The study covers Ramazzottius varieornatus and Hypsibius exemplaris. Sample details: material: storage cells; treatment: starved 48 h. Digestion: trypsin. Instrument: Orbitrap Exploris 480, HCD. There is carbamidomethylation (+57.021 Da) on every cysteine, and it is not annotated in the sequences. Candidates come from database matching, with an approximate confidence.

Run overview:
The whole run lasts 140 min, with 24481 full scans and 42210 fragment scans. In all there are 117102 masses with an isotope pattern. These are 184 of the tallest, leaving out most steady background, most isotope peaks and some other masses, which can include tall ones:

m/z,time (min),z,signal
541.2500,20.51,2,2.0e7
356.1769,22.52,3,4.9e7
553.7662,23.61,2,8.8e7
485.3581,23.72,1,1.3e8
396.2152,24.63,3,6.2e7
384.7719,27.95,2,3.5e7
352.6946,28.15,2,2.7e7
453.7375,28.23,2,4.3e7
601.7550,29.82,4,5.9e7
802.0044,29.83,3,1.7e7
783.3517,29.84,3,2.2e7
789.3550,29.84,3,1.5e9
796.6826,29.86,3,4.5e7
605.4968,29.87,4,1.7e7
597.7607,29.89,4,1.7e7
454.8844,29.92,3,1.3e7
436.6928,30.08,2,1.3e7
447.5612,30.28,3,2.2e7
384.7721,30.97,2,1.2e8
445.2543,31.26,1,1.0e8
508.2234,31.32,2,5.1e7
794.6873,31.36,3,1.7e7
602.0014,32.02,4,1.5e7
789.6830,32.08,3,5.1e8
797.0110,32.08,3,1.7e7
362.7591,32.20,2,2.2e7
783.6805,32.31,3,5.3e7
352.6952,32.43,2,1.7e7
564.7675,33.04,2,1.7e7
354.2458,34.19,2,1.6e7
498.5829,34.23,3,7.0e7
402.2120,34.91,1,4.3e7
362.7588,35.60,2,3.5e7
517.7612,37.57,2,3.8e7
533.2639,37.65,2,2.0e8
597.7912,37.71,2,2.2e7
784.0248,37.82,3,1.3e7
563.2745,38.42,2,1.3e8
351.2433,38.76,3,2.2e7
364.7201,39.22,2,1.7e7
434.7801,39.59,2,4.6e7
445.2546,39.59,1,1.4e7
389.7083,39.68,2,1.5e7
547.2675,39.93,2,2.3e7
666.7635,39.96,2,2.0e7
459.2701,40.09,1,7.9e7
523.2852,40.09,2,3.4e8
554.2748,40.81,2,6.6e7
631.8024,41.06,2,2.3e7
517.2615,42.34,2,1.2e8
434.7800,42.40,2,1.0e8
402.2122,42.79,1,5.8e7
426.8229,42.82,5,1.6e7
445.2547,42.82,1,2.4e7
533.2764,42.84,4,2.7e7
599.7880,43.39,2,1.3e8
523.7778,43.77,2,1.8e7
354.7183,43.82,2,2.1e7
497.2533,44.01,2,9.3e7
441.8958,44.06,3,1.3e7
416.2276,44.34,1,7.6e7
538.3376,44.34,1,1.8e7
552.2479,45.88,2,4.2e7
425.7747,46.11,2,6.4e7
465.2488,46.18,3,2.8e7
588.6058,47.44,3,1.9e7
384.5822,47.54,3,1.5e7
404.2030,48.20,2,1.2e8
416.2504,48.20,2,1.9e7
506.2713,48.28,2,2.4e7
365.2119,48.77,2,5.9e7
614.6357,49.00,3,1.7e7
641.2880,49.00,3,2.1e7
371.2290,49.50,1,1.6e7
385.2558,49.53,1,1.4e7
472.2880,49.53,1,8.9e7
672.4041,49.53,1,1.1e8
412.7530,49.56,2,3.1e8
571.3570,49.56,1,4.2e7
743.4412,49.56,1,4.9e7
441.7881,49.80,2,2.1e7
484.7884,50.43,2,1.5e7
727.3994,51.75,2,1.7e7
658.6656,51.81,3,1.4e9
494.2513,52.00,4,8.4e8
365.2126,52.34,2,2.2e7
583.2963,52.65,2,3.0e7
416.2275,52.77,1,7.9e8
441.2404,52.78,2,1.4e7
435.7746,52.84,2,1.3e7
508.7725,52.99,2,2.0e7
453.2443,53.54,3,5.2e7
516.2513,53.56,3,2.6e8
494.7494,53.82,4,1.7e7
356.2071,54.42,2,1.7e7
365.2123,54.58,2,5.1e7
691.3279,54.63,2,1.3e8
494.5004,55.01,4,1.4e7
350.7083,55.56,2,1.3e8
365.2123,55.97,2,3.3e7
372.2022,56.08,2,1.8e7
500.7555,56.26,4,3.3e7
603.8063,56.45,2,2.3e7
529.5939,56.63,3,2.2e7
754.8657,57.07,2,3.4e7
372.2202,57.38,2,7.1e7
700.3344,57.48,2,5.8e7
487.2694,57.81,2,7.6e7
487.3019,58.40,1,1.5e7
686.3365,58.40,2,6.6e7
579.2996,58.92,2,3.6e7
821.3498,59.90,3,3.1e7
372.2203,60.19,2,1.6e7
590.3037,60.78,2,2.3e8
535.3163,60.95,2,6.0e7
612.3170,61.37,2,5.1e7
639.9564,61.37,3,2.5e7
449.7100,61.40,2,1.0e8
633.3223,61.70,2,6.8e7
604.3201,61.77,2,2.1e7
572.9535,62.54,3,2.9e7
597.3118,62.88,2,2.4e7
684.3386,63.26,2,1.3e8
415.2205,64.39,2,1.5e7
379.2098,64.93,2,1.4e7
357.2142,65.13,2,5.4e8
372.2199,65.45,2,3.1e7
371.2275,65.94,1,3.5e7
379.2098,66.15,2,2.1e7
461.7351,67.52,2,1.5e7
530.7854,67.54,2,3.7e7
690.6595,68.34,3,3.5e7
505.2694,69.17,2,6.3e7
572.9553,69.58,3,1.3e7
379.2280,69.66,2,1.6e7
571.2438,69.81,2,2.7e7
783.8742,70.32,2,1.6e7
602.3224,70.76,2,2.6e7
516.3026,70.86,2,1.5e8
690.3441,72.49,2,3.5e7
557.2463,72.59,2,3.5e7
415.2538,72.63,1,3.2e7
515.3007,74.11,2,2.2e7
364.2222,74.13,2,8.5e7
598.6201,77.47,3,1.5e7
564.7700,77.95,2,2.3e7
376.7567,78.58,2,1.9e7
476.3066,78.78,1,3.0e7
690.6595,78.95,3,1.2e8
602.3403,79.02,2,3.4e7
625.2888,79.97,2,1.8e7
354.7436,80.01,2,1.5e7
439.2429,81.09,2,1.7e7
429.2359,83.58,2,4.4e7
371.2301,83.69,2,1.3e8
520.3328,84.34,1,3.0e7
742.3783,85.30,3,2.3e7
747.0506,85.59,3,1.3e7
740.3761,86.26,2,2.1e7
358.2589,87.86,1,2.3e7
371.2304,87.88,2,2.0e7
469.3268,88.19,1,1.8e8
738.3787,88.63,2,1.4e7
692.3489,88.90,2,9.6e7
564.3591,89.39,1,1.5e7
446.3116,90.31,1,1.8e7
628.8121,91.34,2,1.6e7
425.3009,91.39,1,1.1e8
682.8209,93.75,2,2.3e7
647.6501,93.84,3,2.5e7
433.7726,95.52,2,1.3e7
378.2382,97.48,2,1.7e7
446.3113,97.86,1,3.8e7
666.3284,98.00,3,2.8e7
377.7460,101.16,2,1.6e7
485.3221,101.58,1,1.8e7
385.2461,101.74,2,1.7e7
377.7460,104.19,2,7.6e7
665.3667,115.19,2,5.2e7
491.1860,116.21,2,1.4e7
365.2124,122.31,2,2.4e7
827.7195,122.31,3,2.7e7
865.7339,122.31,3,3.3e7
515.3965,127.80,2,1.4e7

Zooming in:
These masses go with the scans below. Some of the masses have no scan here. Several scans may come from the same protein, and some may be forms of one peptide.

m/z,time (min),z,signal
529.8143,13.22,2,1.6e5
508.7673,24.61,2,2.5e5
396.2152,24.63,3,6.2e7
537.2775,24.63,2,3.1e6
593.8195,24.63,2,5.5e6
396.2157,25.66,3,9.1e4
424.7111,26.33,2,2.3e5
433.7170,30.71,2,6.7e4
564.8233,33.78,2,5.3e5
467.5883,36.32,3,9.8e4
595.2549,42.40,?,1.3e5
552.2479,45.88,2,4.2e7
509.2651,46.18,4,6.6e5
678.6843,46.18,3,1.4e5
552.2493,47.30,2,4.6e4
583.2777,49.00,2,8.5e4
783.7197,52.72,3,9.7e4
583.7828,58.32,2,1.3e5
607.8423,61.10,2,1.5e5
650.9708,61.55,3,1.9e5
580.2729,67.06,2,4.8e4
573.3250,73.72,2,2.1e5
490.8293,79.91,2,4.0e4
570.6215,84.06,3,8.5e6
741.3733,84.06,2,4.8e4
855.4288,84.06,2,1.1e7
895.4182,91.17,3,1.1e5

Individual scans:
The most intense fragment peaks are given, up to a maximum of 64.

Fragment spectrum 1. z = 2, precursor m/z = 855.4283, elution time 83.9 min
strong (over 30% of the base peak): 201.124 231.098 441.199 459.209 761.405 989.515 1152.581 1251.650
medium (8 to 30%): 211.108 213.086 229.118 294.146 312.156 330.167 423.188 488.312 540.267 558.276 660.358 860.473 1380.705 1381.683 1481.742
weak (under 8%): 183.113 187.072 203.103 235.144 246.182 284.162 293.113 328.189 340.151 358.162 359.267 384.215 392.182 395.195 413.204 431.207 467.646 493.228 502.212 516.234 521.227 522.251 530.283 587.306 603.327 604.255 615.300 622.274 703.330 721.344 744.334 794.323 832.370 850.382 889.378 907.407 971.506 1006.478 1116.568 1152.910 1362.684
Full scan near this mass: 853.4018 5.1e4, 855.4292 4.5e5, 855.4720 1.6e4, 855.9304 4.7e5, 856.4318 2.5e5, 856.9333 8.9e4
Best candidate: EVTEVYEVTGDELVK
Conf.: confident, 99%
Alternatives: none
Source protein: Lipocalin/cytosolic fatty-acid binding domain-containing protein (BV898_16257, A0A9X6NJX0)
Peaks accounted for: y_10 at 1152.581 | y_9 at 989.515 | y_7 at 761.405 | y_11 at 1251.650 | a_2 at 201.124 | b_4-H2O at 441.199 | internal-TE at 231.098 | b_4 at 459.209 | y_8 at 860.473 | b_3 at 330.167 | b_2 at 229.118 | b_3-H2O at 312.156 | y_6 at 660.358 | y_13 at 1481.742 | b_5-H2O at 540.267 | y_12 at 1380.705 | b_5 at 558.276 | internal-TE-H2O at 213.086 | y_4 at 488.312 | b_2-H2O at 211.108 | a_5 at 530.283 | y_2 at 246.182 | internal-EVY at 392.182 | internal-TE-CO at 203.103 | y_3 at 359.267 | b_6-H2O at 703.330 | y_9-H2O at 971.506 | internal-TEVY at 493.228 | b_7 at 850.382 | internal-YE at 293.113 | b_6 at 721.344 | internal-DEL-H2O at 340.151 | internal-DEL at 358.162 | internal-EVYE at 521.227 | y_12-H2O at 1362.684 | b_7-H2O at 832.370

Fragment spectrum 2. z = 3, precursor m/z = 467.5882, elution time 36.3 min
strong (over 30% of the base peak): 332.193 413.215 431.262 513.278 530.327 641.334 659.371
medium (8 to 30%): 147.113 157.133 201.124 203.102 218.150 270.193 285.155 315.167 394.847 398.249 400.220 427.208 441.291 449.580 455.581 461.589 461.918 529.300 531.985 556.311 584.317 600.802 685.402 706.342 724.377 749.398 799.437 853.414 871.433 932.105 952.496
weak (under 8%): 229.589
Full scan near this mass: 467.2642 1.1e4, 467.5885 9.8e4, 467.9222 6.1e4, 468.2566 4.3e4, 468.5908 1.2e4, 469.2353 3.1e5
Best candidate: RIQDAGTEVVNAK
Conf.: confident, 99%
Alternatives: none
Source protein: Malate dehydrogenase (RvY_05384-1, A0A1D1UYH4, Ramazzottius varieornatus)
Peaks accounted for: b_4 at 513.278 | y_4 at 431.262 | y_5 at 530.327 | b_6 at 641.334 | y_6 at 659.371 | y_3 at 332.193 | y_8-H2O²⁺ at 400.220 | b_5 at 584.317 | y_2 at 218.150 | b_2 at 270.193 | y_1 at 147.113 | b_9-H2O at 952.496 | b_8-H2O²⁺ at 427.208 | precursor-H2O³⁺ at 461.589 | b_3 at 398.249 | y_8-H2O at 799.437 | b_8-H2O at 853.414 | y_2-NH3 at 201.124 | b_7-H2O at 724.377 | b_8 at 871.433 | precursor-NH3³⁺ at 461.918 | internal-VNA at 285.155 | y_3-NH3 at 315.167

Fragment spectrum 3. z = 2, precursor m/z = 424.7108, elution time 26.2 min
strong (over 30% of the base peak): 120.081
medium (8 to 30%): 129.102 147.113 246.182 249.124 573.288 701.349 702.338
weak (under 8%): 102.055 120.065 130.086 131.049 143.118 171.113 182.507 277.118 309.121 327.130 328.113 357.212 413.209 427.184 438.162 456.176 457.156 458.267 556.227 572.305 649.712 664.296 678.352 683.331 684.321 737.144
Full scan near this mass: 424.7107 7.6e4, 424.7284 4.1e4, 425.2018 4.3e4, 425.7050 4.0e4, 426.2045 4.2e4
Best candidate: FENTE(-18.01)VK
Conf.: tentative, 55%
Alternatives: FENT(-18.01)EVK - doubtful, 30%
Positional isomers that this scan does not fully resolve.
Source protein: Lipocalin/cytosolic fatty-acid binding domain-containing protein (BV898_16257, A0A9X6NJX0)
Peaks accounted for (best match): imm(F) at 120.081 | y_6 at 701.349 | y_2 at 246.182 | y_1-H2O at 129.102 | a_2 at 249.124 | y_1 at 147.113 | internal-NTE(-18.01) at 327.130 | y_5 at 572.305 | y_6-NH3 at 684.321 | b_2 at 277.118 | internal-ENTE(-18.01) at 456.176 | y_1-NH3 at 130.086 | imm(E) at 102.055 | y_3 at 357.212 | internal-NTE(-18.01)-H2O at 309.121 | y_6-H2O at 683.331

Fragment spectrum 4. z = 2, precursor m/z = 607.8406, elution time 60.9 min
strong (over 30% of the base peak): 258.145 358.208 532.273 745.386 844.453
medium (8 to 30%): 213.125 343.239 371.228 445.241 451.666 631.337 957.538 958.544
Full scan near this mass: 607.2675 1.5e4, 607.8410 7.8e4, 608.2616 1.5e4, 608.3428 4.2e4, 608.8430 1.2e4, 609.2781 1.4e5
Best candidate: SGLIVNVSSPGGK
Conf.: confident, 99%
Alternatives: none
Source protein: Dehydrogenase/reductase SDR family member 1 (BV898_04131, A0A1W0X3B5)
Peaks accounted for: b_3 at 258.145 | y_4 at 358.208 | y_8 at 745.386 | y_9 at 844.453 | y_6 at 532.273 | y_5 at 445.241 | b_4 at 371.228 | y_10 13C at 958.544 | y_10 at 957.538 | y_7 at 631.337

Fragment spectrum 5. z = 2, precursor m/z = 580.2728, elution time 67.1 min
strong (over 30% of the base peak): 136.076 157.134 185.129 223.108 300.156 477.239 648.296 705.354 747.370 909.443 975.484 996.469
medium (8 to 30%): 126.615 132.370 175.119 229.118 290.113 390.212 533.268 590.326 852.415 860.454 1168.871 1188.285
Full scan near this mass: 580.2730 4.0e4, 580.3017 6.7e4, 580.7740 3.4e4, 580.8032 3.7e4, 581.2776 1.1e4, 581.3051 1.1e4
Best candidate: YSGFDLSGASR
Conf.: confident, 99%
Alternatives: none
Source protein: N-acetylneuraminate lyase (BV898_10585, A0A1W0WJ01)
Peaks accounted for: imm(Y) at 136.076 | y_9 at 909.443 | y_10 at 996.469 | y_5 at 477.239 | y_7 at 705.354 | a_2 at 223.108 | y_4 at 390.212 | b_3-H2O at 290.113 | y_8 at 852.415 | y_6 at 590.326 | y_1 at 175.119 | internal-DL at 229.118

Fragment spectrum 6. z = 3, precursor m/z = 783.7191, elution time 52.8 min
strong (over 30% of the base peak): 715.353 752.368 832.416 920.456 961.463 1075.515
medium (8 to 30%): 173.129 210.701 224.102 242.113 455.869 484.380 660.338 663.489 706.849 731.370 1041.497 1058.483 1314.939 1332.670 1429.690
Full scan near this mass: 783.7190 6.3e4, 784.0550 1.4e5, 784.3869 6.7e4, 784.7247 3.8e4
Best candidate: TVQSHAGAPAPGSLNETAQEVER
Conf.: fairly confident, 90%
Alternatives: none
Source protein: Dehydrogenase/reductase SDR family member 1 (BV898_05691, A0A1W0WZ16)
Peaks accounted for: b_10 at 920.456 | y_9 at 1075.515 | b_8 at 752.368 | y_7 at 832.416 | y_13²⁺ at 715.353 | y_8 at 961.463 | internal-PGS at 242.113 | y_5 at 660.338 | a_2 at 173.129 | y_13 at 1429.690 | y_6 at 731.370 | internal-PGS-H2O at 224.102 | y_9-NH3 at 1058.483 | y_13-NH3²⁺ at 706.849

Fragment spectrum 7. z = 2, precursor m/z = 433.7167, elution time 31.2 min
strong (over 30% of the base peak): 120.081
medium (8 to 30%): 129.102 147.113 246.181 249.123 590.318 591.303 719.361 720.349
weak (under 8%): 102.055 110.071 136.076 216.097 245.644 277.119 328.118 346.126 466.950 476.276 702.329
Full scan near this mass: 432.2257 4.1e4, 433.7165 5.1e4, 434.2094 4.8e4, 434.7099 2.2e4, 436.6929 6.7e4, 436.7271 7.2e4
Best candidate: FENTEVK
Conf.: fairly confident, 90%
Alternatives: none
Source protein: Lipocalin/cytosolic fatty-acid binding domain-containing protein (BV898_16257, A0A9X6NJX0)
Peaks accounted for: imm(F) at 120.081 | a_2 at 249.123 | y_2 at 246.181 | y_1 at 147.113 | y_6 at 719.361 | y_1-H2O at 129.102 | y_5 at 590.318 | imm(E) at 102.055 | y_6-NH3 at 702.329 | b_2 at 277.119 | internal-NT at 216.097 | y_4 at 476.276

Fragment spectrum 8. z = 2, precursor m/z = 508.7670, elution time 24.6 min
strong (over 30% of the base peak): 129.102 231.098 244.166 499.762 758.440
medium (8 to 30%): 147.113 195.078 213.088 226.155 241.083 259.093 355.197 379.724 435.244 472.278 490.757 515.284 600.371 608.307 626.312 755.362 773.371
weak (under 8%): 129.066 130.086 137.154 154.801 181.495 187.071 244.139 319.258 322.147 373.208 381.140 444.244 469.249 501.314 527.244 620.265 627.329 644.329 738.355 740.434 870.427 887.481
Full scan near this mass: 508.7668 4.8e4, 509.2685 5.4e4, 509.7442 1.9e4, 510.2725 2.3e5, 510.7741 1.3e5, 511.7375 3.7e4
Best candidate: EEGTKVEPK
Conf.: confident, 99%
Alternatives: none
Source protein: Lipocalin/cytosolic fatty-acid binding domain-containing protein (BV898_16257, A0A9X6NJX0)
Peaks accounted for: y_2 at 244.166 | precursor-H2O²⁺ at 499.762 | y_1-H2O at 129.102 | y_7 at 758.440 | a_2 at 231.098 | b_7-H2O at 755.362 | y_1 at 147.113 | b_7 at 773.371 | b_2-H2O at 241.083 | b_6-H2O at 626.312 | y_2-H2O at 226.155 | y_7²⁺ at 379.724 | b_2 at 259.093 | y_3-H2O at 355.197 | y_5 at 600.371 | y_8-H2O²⁺ at 435.244 | y_4 at 472.278 | y_8²⁺ at 444.244 | y_3 at 373.208 | b_8 at 870.427 | y_7-H2O at 740.434 | y_8 at 887.481 | b_6 at 644.329 | b_5-H2O at 527.244 | y_1-NH3 at 130.086 | internal-EG at 187.071

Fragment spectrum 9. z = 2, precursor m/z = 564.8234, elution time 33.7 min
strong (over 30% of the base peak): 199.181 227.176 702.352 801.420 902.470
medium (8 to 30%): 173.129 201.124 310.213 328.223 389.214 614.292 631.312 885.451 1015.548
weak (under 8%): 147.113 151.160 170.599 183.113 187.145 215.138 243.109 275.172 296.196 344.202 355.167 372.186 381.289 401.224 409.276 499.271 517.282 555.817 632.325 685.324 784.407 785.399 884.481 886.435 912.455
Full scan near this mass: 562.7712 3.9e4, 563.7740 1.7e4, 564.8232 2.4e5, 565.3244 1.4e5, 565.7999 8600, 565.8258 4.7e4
Best candidate: ILTVANQNQK
Conf.: confident, 99%
Alternatives: none
Source protein: Large ribosomal subunit protein uL29 (BV898_00635, A0A1W0XE07)
Peaks accounted for: y_8 at 902.470 | a_2 at 199.181 | y_6 at 702.352 | b_2 at 227.176 | y_7 at 801.420 | y_5 at 631.312 | internal-TV-CO at 173.129 | y_9 at 1015.548 | b_3-H2O at 310.213 | y_3 at 389.214 | b_3 at 328.223 | internal-TV at 201.124 | y_8-NH3 at 885.451 | y_5-NH3 at 614.292 | y_9-H2O²⁺ at 499.271 | y_6-NH3 at 685.324 | internal-NQ at 243.109 | precursor-H2O²⁺ at 555.817 | y_2 at 275.172 | b_4-H2O at 409.276 | internal-TV-H2O at 183.113 | y_3-NH3 at 372.186 | internal-LT at 215.138 | internal-LT-CO at 187.145 | y_1 at 147.113

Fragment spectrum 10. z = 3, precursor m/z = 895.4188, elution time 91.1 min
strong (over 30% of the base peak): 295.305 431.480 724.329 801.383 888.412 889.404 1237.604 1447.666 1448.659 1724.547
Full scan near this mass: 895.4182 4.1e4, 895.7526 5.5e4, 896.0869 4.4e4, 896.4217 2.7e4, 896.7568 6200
Best candidate: EGETYTSKLEVPSNNFSSTW(+31.99)TFK
Conf.: doubtful, 35%
Alternatives: none
Source protein: Lipocalin/cytosolic fatty-acid binding domain-containing protein (BV898_16257, A0A9X6NJX0), if the peptide is right
Peaks accounted for: y_7 at 888.412 | y_12 13C at 1448.659 | y_12 at 1447.666 | y_12²⁺ at 724.329 | y_6 at 801.383 | b_11 at 1237.604 | precursor-H2O³⁺ at 889.404

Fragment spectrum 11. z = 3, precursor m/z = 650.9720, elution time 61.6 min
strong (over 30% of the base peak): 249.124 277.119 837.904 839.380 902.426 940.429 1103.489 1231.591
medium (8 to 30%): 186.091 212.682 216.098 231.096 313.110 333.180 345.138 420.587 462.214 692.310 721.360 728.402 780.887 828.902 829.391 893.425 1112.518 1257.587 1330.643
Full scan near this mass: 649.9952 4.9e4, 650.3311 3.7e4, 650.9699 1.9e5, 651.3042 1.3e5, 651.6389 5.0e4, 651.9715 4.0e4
Relative to scan 7, this peptide measures about 1084.48 Da heavier. Recurring here: that scan's b_2. Shifted by that mass: scan 7's y_1 to 1231.591 (y_10 here), y_2 to 1330.643 (y_11 here).
Best candidate: FENTEVKYTFTEEGEK
Conf.: confident, 99%
Alternatives: none
Source protein: Lipocalin/cytosolic fatty-acid binding domain-containing protein (BV898_16257, A0A9X6NJX0)
Peaks accounted for: a_2 at 249.124 | y_9 at 1103.489 | y_8 at 940.429 | b_2 at 277.119 | y_10 at 1231.591 | y_14²⁺ at 837.904 | y_15²⁺ at 902.426 | y_7 at 839.380 | internal-NT at 216.098 | y_14-NH3²⁺ at 829.391 | y_11 at 1330.643 | y_6 at 692.310 | y_13²⁺ at 780.887 | y_15-H2O²⁺ at 893.425 | y_4 at 462.214 | y_12-H2O²⁺ at 721.360 | y_14-H2O²⁺ at 828.902 | y_3 at 333.180 | b_9 at 1112.518 | internal-TE at 231.096

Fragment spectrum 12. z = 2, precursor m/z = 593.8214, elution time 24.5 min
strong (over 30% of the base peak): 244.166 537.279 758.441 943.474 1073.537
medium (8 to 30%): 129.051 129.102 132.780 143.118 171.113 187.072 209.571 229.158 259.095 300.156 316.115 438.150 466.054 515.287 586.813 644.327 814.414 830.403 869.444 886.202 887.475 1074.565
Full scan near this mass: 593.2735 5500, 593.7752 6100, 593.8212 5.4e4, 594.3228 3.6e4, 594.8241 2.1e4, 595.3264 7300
Against scan 8, this peptide measures about 170.11 Da heavier. The two peak together, so the shorter may have broken off the longer in the ion source. Recurring here: that scan's y_2, y_7 and y_8. Shifted by that mass: scan 8's b_7 to 943.474 (b_9 here).
Best candidate: IGEEGTKVEPK
Conf.: confident, 99%
Alternatives: none
Source protein: Lipocalin/cytosolic fatty-acid binding domain-containing protein (BV898_16257, A0A9X6NJX0)
Peaks accounted for: y_2 at 244.166 | y_10²⁺ at 537.279 | y_10 at 1073.537 | b_9 at 943.474 | y_7 at 758.441 | y_8 at 887.475 | b_2 at 171.113 | y_1-H2O at 129.102 | internal-GE at 187.072 | b_3 at 300.156 | internal-EE at 259.095 | a_2 at 143.118 | internal-GEE at 316.115

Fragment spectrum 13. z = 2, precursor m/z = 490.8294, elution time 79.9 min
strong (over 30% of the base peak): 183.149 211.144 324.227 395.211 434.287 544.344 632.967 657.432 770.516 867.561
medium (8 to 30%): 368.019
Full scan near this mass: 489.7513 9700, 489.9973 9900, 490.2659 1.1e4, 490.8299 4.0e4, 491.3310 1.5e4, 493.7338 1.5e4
Best candidate: IPLILVANK
Conf.: fairly confident, 95%
Alternatives: none
Source protein: small monomeric GTPase (BV898_04624, A0A1W0X1R0)
Peaks accounted for: b_2 at 211.144 | y_8²⁺ at 434.287 | y_6 at 657.432 | a_2 at 183.149 | y_7 at 770.516 | y_8 at 867.561 | y_5 at 544.344 | b_3 at 324.227

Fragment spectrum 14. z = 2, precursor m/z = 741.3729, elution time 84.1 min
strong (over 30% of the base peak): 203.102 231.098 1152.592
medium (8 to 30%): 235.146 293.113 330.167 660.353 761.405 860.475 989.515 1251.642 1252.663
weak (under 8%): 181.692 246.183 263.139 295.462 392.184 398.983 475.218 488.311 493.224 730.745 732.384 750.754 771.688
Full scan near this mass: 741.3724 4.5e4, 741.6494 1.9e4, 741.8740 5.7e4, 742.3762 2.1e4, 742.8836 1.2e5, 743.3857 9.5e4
Relative to scan 1, this peptide measures about 228.11 Da lighter. The two peak together, so the shorter may have broken off the longer in the ion source. The peaks in common include scan 1's y_2, y_4, y_6, y_7, y_8, y_9, y_10 and y_11. Moved by the same mass: scan 1's b_4 to 231.098 (b_2 here), b_5 to 330.167 (b_3 here), b_6 to 493.224 (b_4 here).
Best candidate: TEVYEVTGDELVK
Conf.: confident, 99%
Alternatives: none
Source protein: Lipocalin/cytosolic fatty-acid binding domain-containing protein (BV898_16257, A0A9X6NJX0)
Peaks accounted for: b_2 at 231.098 | a_2 at 203.102 | y_10 at 1152.592 | b_3 at 330.167 | y_7 at 761.405 | y_8 at 860.475 | y_9 at 989.515 | y_11 at 1251.642 | internal-VY-CO at 235.146 | y_6 at 660.353 | internal-YE at 293.113 | internal-VY at 263.139 | internal-EVY at 392.184 | y_4 at 488.311 | b_4 at 493.224 | y_2 at 246.183 | b_4-H2O at 475.218

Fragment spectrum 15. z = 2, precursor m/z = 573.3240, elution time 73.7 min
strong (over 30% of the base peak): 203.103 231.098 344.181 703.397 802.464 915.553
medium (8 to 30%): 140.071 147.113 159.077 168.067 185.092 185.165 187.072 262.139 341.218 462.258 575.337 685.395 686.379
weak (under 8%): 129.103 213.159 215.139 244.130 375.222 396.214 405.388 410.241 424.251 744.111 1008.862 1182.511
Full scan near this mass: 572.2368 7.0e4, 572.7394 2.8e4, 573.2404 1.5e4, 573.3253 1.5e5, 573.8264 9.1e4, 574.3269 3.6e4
Best candidate: TELVQLSIDK
Conf.: confident, 99%
Alternatives: none
Source protein: Dehydrogenase/reductase SDR family member 1 (BV898_04131, A0A1W0X3B5)
Peaks accounted for: b_2 at 231.098 | a_2 at 203.103 | y_8 at 915.553 | y_7 at 802.464 | y_6 at 703.397 | b_3 at 344.181 | y_5 at 575.337 | y_6-NH3 at 686.379 | y_4 at 462.258 | y_2 at 262.139 | internal-LVQ at 341.218 | y_1 at 147.113 | internal-LV-CO at 185.165 | y_6-H2O at 685.395 | y_3 at 375.222 | y_1-H2O at 129.103 | internal-LV at 213.159 | y_2-H2O at 244.130

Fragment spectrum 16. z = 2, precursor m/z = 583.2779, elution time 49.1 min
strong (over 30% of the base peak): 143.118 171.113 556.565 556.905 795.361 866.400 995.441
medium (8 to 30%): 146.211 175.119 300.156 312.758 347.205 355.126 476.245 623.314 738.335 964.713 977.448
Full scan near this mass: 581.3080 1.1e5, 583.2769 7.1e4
Best candidate: AVEAGDFETAR
Conf.: confident, 99%
Alternatives: none
Source protein: N-acetylneuraminate lyase (BV898_10585, A0A1W0WJ01)
Peaks accounted for: a_2 at 143.118 | y_9 at 995.441 | y_8 at 866.400 | b_2 at 171.113 | y_7 at 795.361 | y_5 at 623.314 | y_3 at 347.205 | y_6 at 738.335 | b_3 at 300.156 | y_4 at 476.245 | y_1 at 175.119

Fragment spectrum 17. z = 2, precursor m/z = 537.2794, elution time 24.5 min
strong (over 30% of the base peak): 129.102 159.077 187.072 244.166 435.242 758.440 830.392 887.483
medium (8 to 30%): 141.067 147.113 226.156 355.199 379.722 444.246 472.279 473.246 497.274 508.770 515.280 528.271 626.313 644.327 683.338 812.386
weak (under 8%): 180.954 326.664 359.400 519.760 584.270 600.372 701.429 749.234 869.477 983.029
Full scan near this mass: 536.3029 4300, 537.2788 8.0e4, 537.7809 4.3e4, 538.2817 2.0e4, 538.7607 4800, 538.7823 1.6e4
Against scan 8, this peptide measures about 57.02 Da heavier. The two peak together, so the shorter may have broken off the longer in the ion source. The peaks in common include scan 8's y_1, y_2, y_4, y_5, y_7, y_7²⁺, y_8 and y_8²⁺. Shifted by that mass: scan 8's b_7 to 830.392 (b_8 here).
Best candidate: GEEGTKVEPK
Conf.: confident, 99%
Alternatives: none
Source protein: Lipocalin/cytosolic fatty-acid binding domain-containing protein (BV898_16257, A0A9X6NJX0)
Peaks accounted for: y_2 at 244.166 | b_2 at 187.072 | a_2 at 159.077 | b_8 at 830.392 | y_8 at 887.483 | y_7 at 758.440 | y_1-H2O at 129.102 | y_8-H2O²⁺ at 435.242 | y_8²⁺ at 444.246 | y_2-H2O at 226.156 | y_1 at 147.113 | precursor-H2O²⁺ at 528.271 | y_3-H2O at 355.199 | y_7²⁺ at 379.722 | y_9²⁺ at 508.770 | y_4 at 472.279 | b_8-H2O at 812.386 | b_7-H2O at 683.338 | y_5 at 600.372 | y_8-H2O at 869.477 | b_6-H2O at 584.270 | y_6 at 701.429

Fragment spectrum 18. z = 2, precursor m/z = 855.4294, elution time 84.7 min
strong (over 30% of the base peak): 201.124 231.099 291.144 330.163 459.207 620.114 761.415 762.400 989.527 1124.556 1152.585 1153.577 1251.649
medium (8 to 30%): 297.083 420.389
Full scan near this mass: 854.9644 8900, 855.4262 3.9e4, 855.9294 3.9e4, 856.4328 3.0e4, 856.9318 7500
Same precursor as scan 1. The peaks in common include that scan's b_3, b_4, y_7, y_9, y_10 and y_11.
Best candidate: EVTEVYEVTGDELVK
Conf.: fairly confident, 90%
Alternatives: none
Source protein: Lipocalin/cytosolic fatty-acid binding domain-containing protein (BV898_16257, A0A9X6NJX0)
Peaks accounted for: y_10 at 1152.585 | a_2 at 201.124 | y_9 at 989.527 | b_3 at 330.163 | y_11 at 1251.649 | internal-TE at 231.099 | b_4 at 459.207 | y_7 at 761.415

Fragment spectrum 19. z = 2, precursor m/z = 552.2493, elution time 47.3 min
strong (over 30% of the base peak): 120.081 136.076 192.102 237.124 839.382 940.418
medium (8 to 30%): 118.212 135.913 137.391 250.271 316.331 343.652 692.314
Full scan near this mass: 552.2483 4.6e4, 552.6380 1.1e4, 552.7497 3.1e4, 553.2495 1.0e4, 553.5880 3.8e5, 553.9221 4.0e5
Relative to scan 11, the neutral mass is about 847.41 Da lighter. The peaks in common include scan 11's y_6, y_7 and y_8.
Best candidate: YTFTEEGEK
Conf.: fairly confident, 90%
Alternatives: none
Source protein: Lipocalin/cytosolic fatty-acid binding domain-containing protein (BV898_16257, A0A9X6NJX0)
Peaks accounted for: imm(Y) at 136.076 | y_7 at 839.382 | imm(F) at 120.081 | a_2 at 237.124 | y_8 at 940.418 | y_6 at 692.314

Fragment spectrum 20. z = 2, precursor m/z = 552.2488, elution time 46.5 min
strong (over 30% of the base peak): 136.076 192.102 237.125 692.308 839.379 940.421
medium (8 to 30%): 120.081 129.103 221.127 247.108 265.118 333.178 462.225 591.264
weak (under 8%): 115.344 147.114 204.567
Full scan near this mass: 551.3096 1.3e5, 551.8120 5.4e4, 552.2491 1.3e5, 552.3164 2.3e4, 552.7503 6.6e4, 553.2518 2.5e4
The same precursor as scan 19. The peaks in common include that scan's y_6, y_7 and y_8.
Best candidate: YTFTEEGEK
Conf.: confident, 99%
Alternatives: none
Source protein: Lipocalin/cytosolic fatty-acid binding domain-containing protein (BV898_16257, A0A9X6NJX0)
Peaks accounted for: imm(Y) at 136.076 | y_7 at 839.379 | a_2 at 237.125 | y_6 at 692.308 | y_8 at 940.421 | imm(F) at 120.081 | y_5 at 591.264 | y_3 at 333.178 | b_2 at 265.118 | y_4 at 462.225 | b_2-H2O at 247.108 | y_1-H2O at 129.103 | y_1 at 147.114

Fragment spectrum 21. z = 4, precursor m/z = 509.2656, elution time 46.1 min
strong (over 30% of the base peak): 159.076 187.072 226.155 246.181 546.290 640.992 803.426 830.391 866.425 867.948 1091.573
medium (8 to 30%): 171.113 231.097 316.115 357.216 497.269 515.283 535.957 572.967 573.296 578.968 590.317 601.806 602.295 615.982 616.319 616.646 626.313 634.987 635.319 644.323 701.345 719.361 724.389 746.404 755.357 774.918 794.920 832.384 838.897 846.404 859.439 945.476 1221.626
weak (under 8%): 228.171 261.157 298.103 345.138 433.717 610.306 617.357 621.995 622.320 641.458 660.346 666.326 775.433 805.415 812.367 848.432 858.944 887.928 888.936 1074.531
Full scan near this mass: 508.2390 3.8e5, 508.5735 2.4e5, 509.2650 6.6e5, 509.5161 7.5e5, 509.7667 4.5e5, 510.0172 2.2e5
Against scan 7, this peptide measures about 1167.61 Da heavier. The peaks in common include that scan's y_2, y_5 and y_6.
Best candidate: IGEEGTKVEPKFENTEVK
Conf.: confident, 99%
Alternatives: none
Source protein: Lipocalin/cytosolic fatty-acid binding domain-containing protein (BV898_16257, A0A9X6NJX0)
Peaks accounted for: y_17³⁺ at 640.992 | y_7 at 866.425 | y_2 at 246.181 | y_9²⁺ at 546.290 | internal-GE at 187.072 | internal-GT at 159.076 | y_15²⁺ at 867.948 | y_14²⁺ at 803.426 | internal-PK at 226.155 | y_9 at 1091.573 | y_6 at 719.361 | y_15-NH3²⁺ at 859.439 | y_5 at 590.317 | y_15³⁺ at 578.968 | b_2 at 171.113 | y_6-H2O at 701.345 | y_10-NH3²⁺ at 602.295 | y_10-H2O²⁺ at 601.806 | y_12²⁺ at 724.389 | y_13²⁺ at 774.918 | y_14-NH3²⁺ at 794.920 | y_14³⁺ at 535.957 | internal-TE at 231.097 | y_3-H2O at 357.216 | internal-GEE at 316.115 | y_15-H2O²⁺ at 858.944 | y_2-H2O at 228.171 | y_7²⁺ at 433.717 | internal-ENT at 345.138 | y_11²⁺ at 660.346 | internal-GEE-H2O at 298.103

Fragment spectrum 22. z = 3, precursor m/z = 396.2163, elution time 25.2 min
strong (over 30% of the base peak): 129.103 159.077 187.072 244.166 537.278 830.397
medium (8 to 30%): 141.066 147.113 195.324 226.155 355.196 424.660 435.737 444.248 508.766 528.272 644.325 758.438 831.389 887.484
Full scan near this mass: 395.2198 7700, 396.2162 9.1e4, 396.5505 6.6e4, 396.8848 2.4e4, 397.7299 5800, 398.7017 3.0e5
Same neutral mass as scan 12, in a different charge state. Shared peaks include that scan's y_2, y_7, y_8 and y_10²⁺.
Best candidate: IGEEGTKVEPK
Conf.: confident, 99%
Alternatives: none
Source protein: Lipocalin/cytosolic fatty-acid binding domain-containing protein (BV898_16257, A0A9X6NJX0)
Peaks accounted for: y_2 at 244.166 | y_10²⁺ at 537.278 | internal-GE at 187.072 | internal-GT at 159.077 | y_1-H2O at 129.103 | y_8 at 887.484 | y_7 at 758.438 | internal-GT-H2O at 141.066 | y_8²⁺ at 444.248 | y_1 at 147.113 | y_9²⁺ at 508.766 | y_3-H2O at 355.196 | y_2-H2O at 226.155 | y_10-H2O²⁺ at 528.272 | y_8-NH3²⁺ at 435.737

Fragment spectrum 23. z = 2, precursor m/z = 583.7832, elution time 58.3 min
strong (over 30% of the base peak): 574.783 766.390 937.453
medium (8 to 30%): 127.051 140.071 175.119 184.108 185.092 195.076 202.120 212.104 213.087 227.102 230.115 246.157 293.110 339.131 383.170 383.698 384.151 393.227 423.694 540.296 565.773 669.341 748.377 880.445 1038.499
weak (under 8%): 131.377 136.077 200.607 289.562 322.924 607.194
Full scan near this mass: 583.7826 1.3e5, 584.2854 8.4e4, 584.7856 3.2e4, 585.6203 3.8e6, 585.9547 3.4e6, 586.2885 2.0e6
Best candidate: QTGNPEFFAR
Conf.: confident, 99%
Alternatives: none
Source protein: Uncharacterized protein (BV898_14128, A0A1W0W8R6)
Peaks accounted for: y_6 at 766.390 | y_8 at 937.453 | precursor-H2O²⁺ at 574.783 | y_4 at 540.296 | y_5 at 669.341 | y_1 at 175.119 | y_9 at 1038.499 | b_2 at 230.115 | y_6²⁺ at 383.698 | y_7 at 880.445 | b_2-NH3 at 213.087 | b_2-H2O at 212.104 | b_4-H2O at 383.170 | y_3 at 393.227 | b_4-NH3 at 384.151 | y_2 at 246.157 | y_6-H2O at 748.377 | internal-PE at 227.102 | a_2 at 202.120

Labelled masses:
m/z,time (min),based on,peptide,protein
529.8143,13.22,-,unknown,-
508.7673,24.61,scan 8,EEGTKVEPK,Lipocalin/cytosolic fatty-acid binding domain-containing protein (A0A9X6NJX0)
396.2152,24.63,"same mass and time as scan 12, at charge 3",IGEEGTKVEPK,Lipocalin/cytosolic fatty-acid binding domain-containing protein (A0A9X6NJX0)
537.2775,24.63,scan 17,GEEGTKVEPK,Lipocalin/cytosolic fatty-acid binding domain-containing protein (A0A9X6NJX0)
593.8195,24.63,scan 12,IGEEGTKVEPK,Lipocalin/cytosolic fatty-acid binding domain-containing protein (A0A9X6NJX0)
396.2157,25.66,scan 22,IGEEGTKVEPK,Lipocalin/cytosolic fatty-acid binding domain-containing protein (A0A9X6NJX0)
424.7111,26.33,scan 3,FENTE(-18.01)VK (site uncertain),Lipocalin/cytosolic fatty-acid binding domain-containing protein (A0A9X6NJX0)
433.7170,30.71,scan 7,FENTEVK,Lipocalin/cytosolic fatty-acid binding domain-containing protein (A0A9X6NJX0)
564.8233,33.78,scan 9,ILTVANQNQK,Large ribosomal subunit protein uL29 (A0A1W0XE07)
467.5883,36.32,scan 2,RIQDAGTEVVNAK,Malate dehydrogenase (A0A1D1UYH4)
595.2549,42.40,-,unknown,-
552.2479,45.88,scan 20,YTFTEEGEK,Lipocalin/cytosolic fatty-acid binding domain-containing protein (A0A9X6NJX0)
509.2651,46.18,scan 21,IGEEGTKVEPKFENTEVK,Lipocalin/cytosolic fatty-acid binding domain-containing protein (A0A9X6NJX0)
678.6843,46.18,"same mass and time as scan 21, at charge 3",IGEEGTKVEPKFENTEVK,Lipocalin/cytosolic fatty-acid binding domain-containing protein (A0A9X6NJX0)
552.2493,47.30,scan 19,YTFTEEGEK,Lipocalin/cytosolic fatty-acid binding domain-containing protein (A0A9X6NJX0)
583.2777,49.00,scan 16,AVEAGDFETAR,N-acetylneuraminate lyase (A0A1W0WJ01)
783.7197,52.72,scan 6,TVQSHAGAPAPGSLNETAQEVER,Dehydrogenase/reductase SDR family member 1 (A0A1W0WZ16)
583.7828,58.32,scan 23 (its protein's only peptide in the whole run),QTGNPEFFAR,Uncharacterized protein (A0A1W0W8R6) (rests on one peptide)
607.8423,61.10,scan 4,SGLIVNVSSPGGK,Dehydrogenase/reductase SDR family member 1 (A0A1W0X3B5)
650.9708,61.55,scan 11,FENTEVKYTFTEEGEK,Lipocalin/cytosolic fatty-acid binding domain-containing protein (A0A9X6NJX0)
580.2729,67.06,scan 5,YSGFDLSGASR,N-acetylneuraminate lyase (A0A1W0WJ01)
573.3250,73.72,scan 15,TELVQLSIDK,Dehydrogenase/reductase SDR family member 1 (A0A1W0X3B5)
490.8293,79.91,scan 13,IPLILVANK,small monomeric GTPase (A0A1W0X1R0)
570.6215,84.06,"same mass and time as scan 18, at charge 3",EVTEVYEVTGDELVK,Lipocalin/cytosolic fatty-acid binding domain-containing protein (A0A9X6NJX0)
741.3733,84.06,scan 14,TEVYEVTGDELVK,Lipocalin/cytosolic fatty-acid binding domain-containing protein (A0A9X6NJX0)
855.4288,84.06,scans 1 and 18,EVTEVYEVTGDELVK,Lipocalin/cytosolic fatty-acid binding domain-containing protein (A0A9X6NJX0)
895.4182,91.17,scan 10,EGETYTSKLEVPSNNFSSTW(+31.99)TFK (only a guess),"Lipocalin/cytosolic fatty-acid binding domain-containing protein (A0A9X6NJX0), if the peptide is right"

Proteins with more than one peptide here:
- Scans 1, 3, 7, 8, 11, 12, 14, 17, 18, 19, 20, 21 and 22: 9 peptides of Lipocalin/cytosolic fatty-acid binding domain-containing protein (BV898_16257, A0A9X6NJX0). These scans cover residues 85-111 and 124-138 of its 156 residues. Scan 10 may belong here too.
- Scans 4 and 15: 2 peptides of Dehydrogenase/reductase SDR family member 1 (BV898_04131, A0A1W0X3B5). These scans cover residues 148-160 and 203-212 of its 306 residues.
- Scans 5 and 16: 2 peptides of N-acetylneuraminate lyase (BV898_10585, A0A1W0WJ01). These scans cover residues 795-805 and 853-863 of its 932 residues.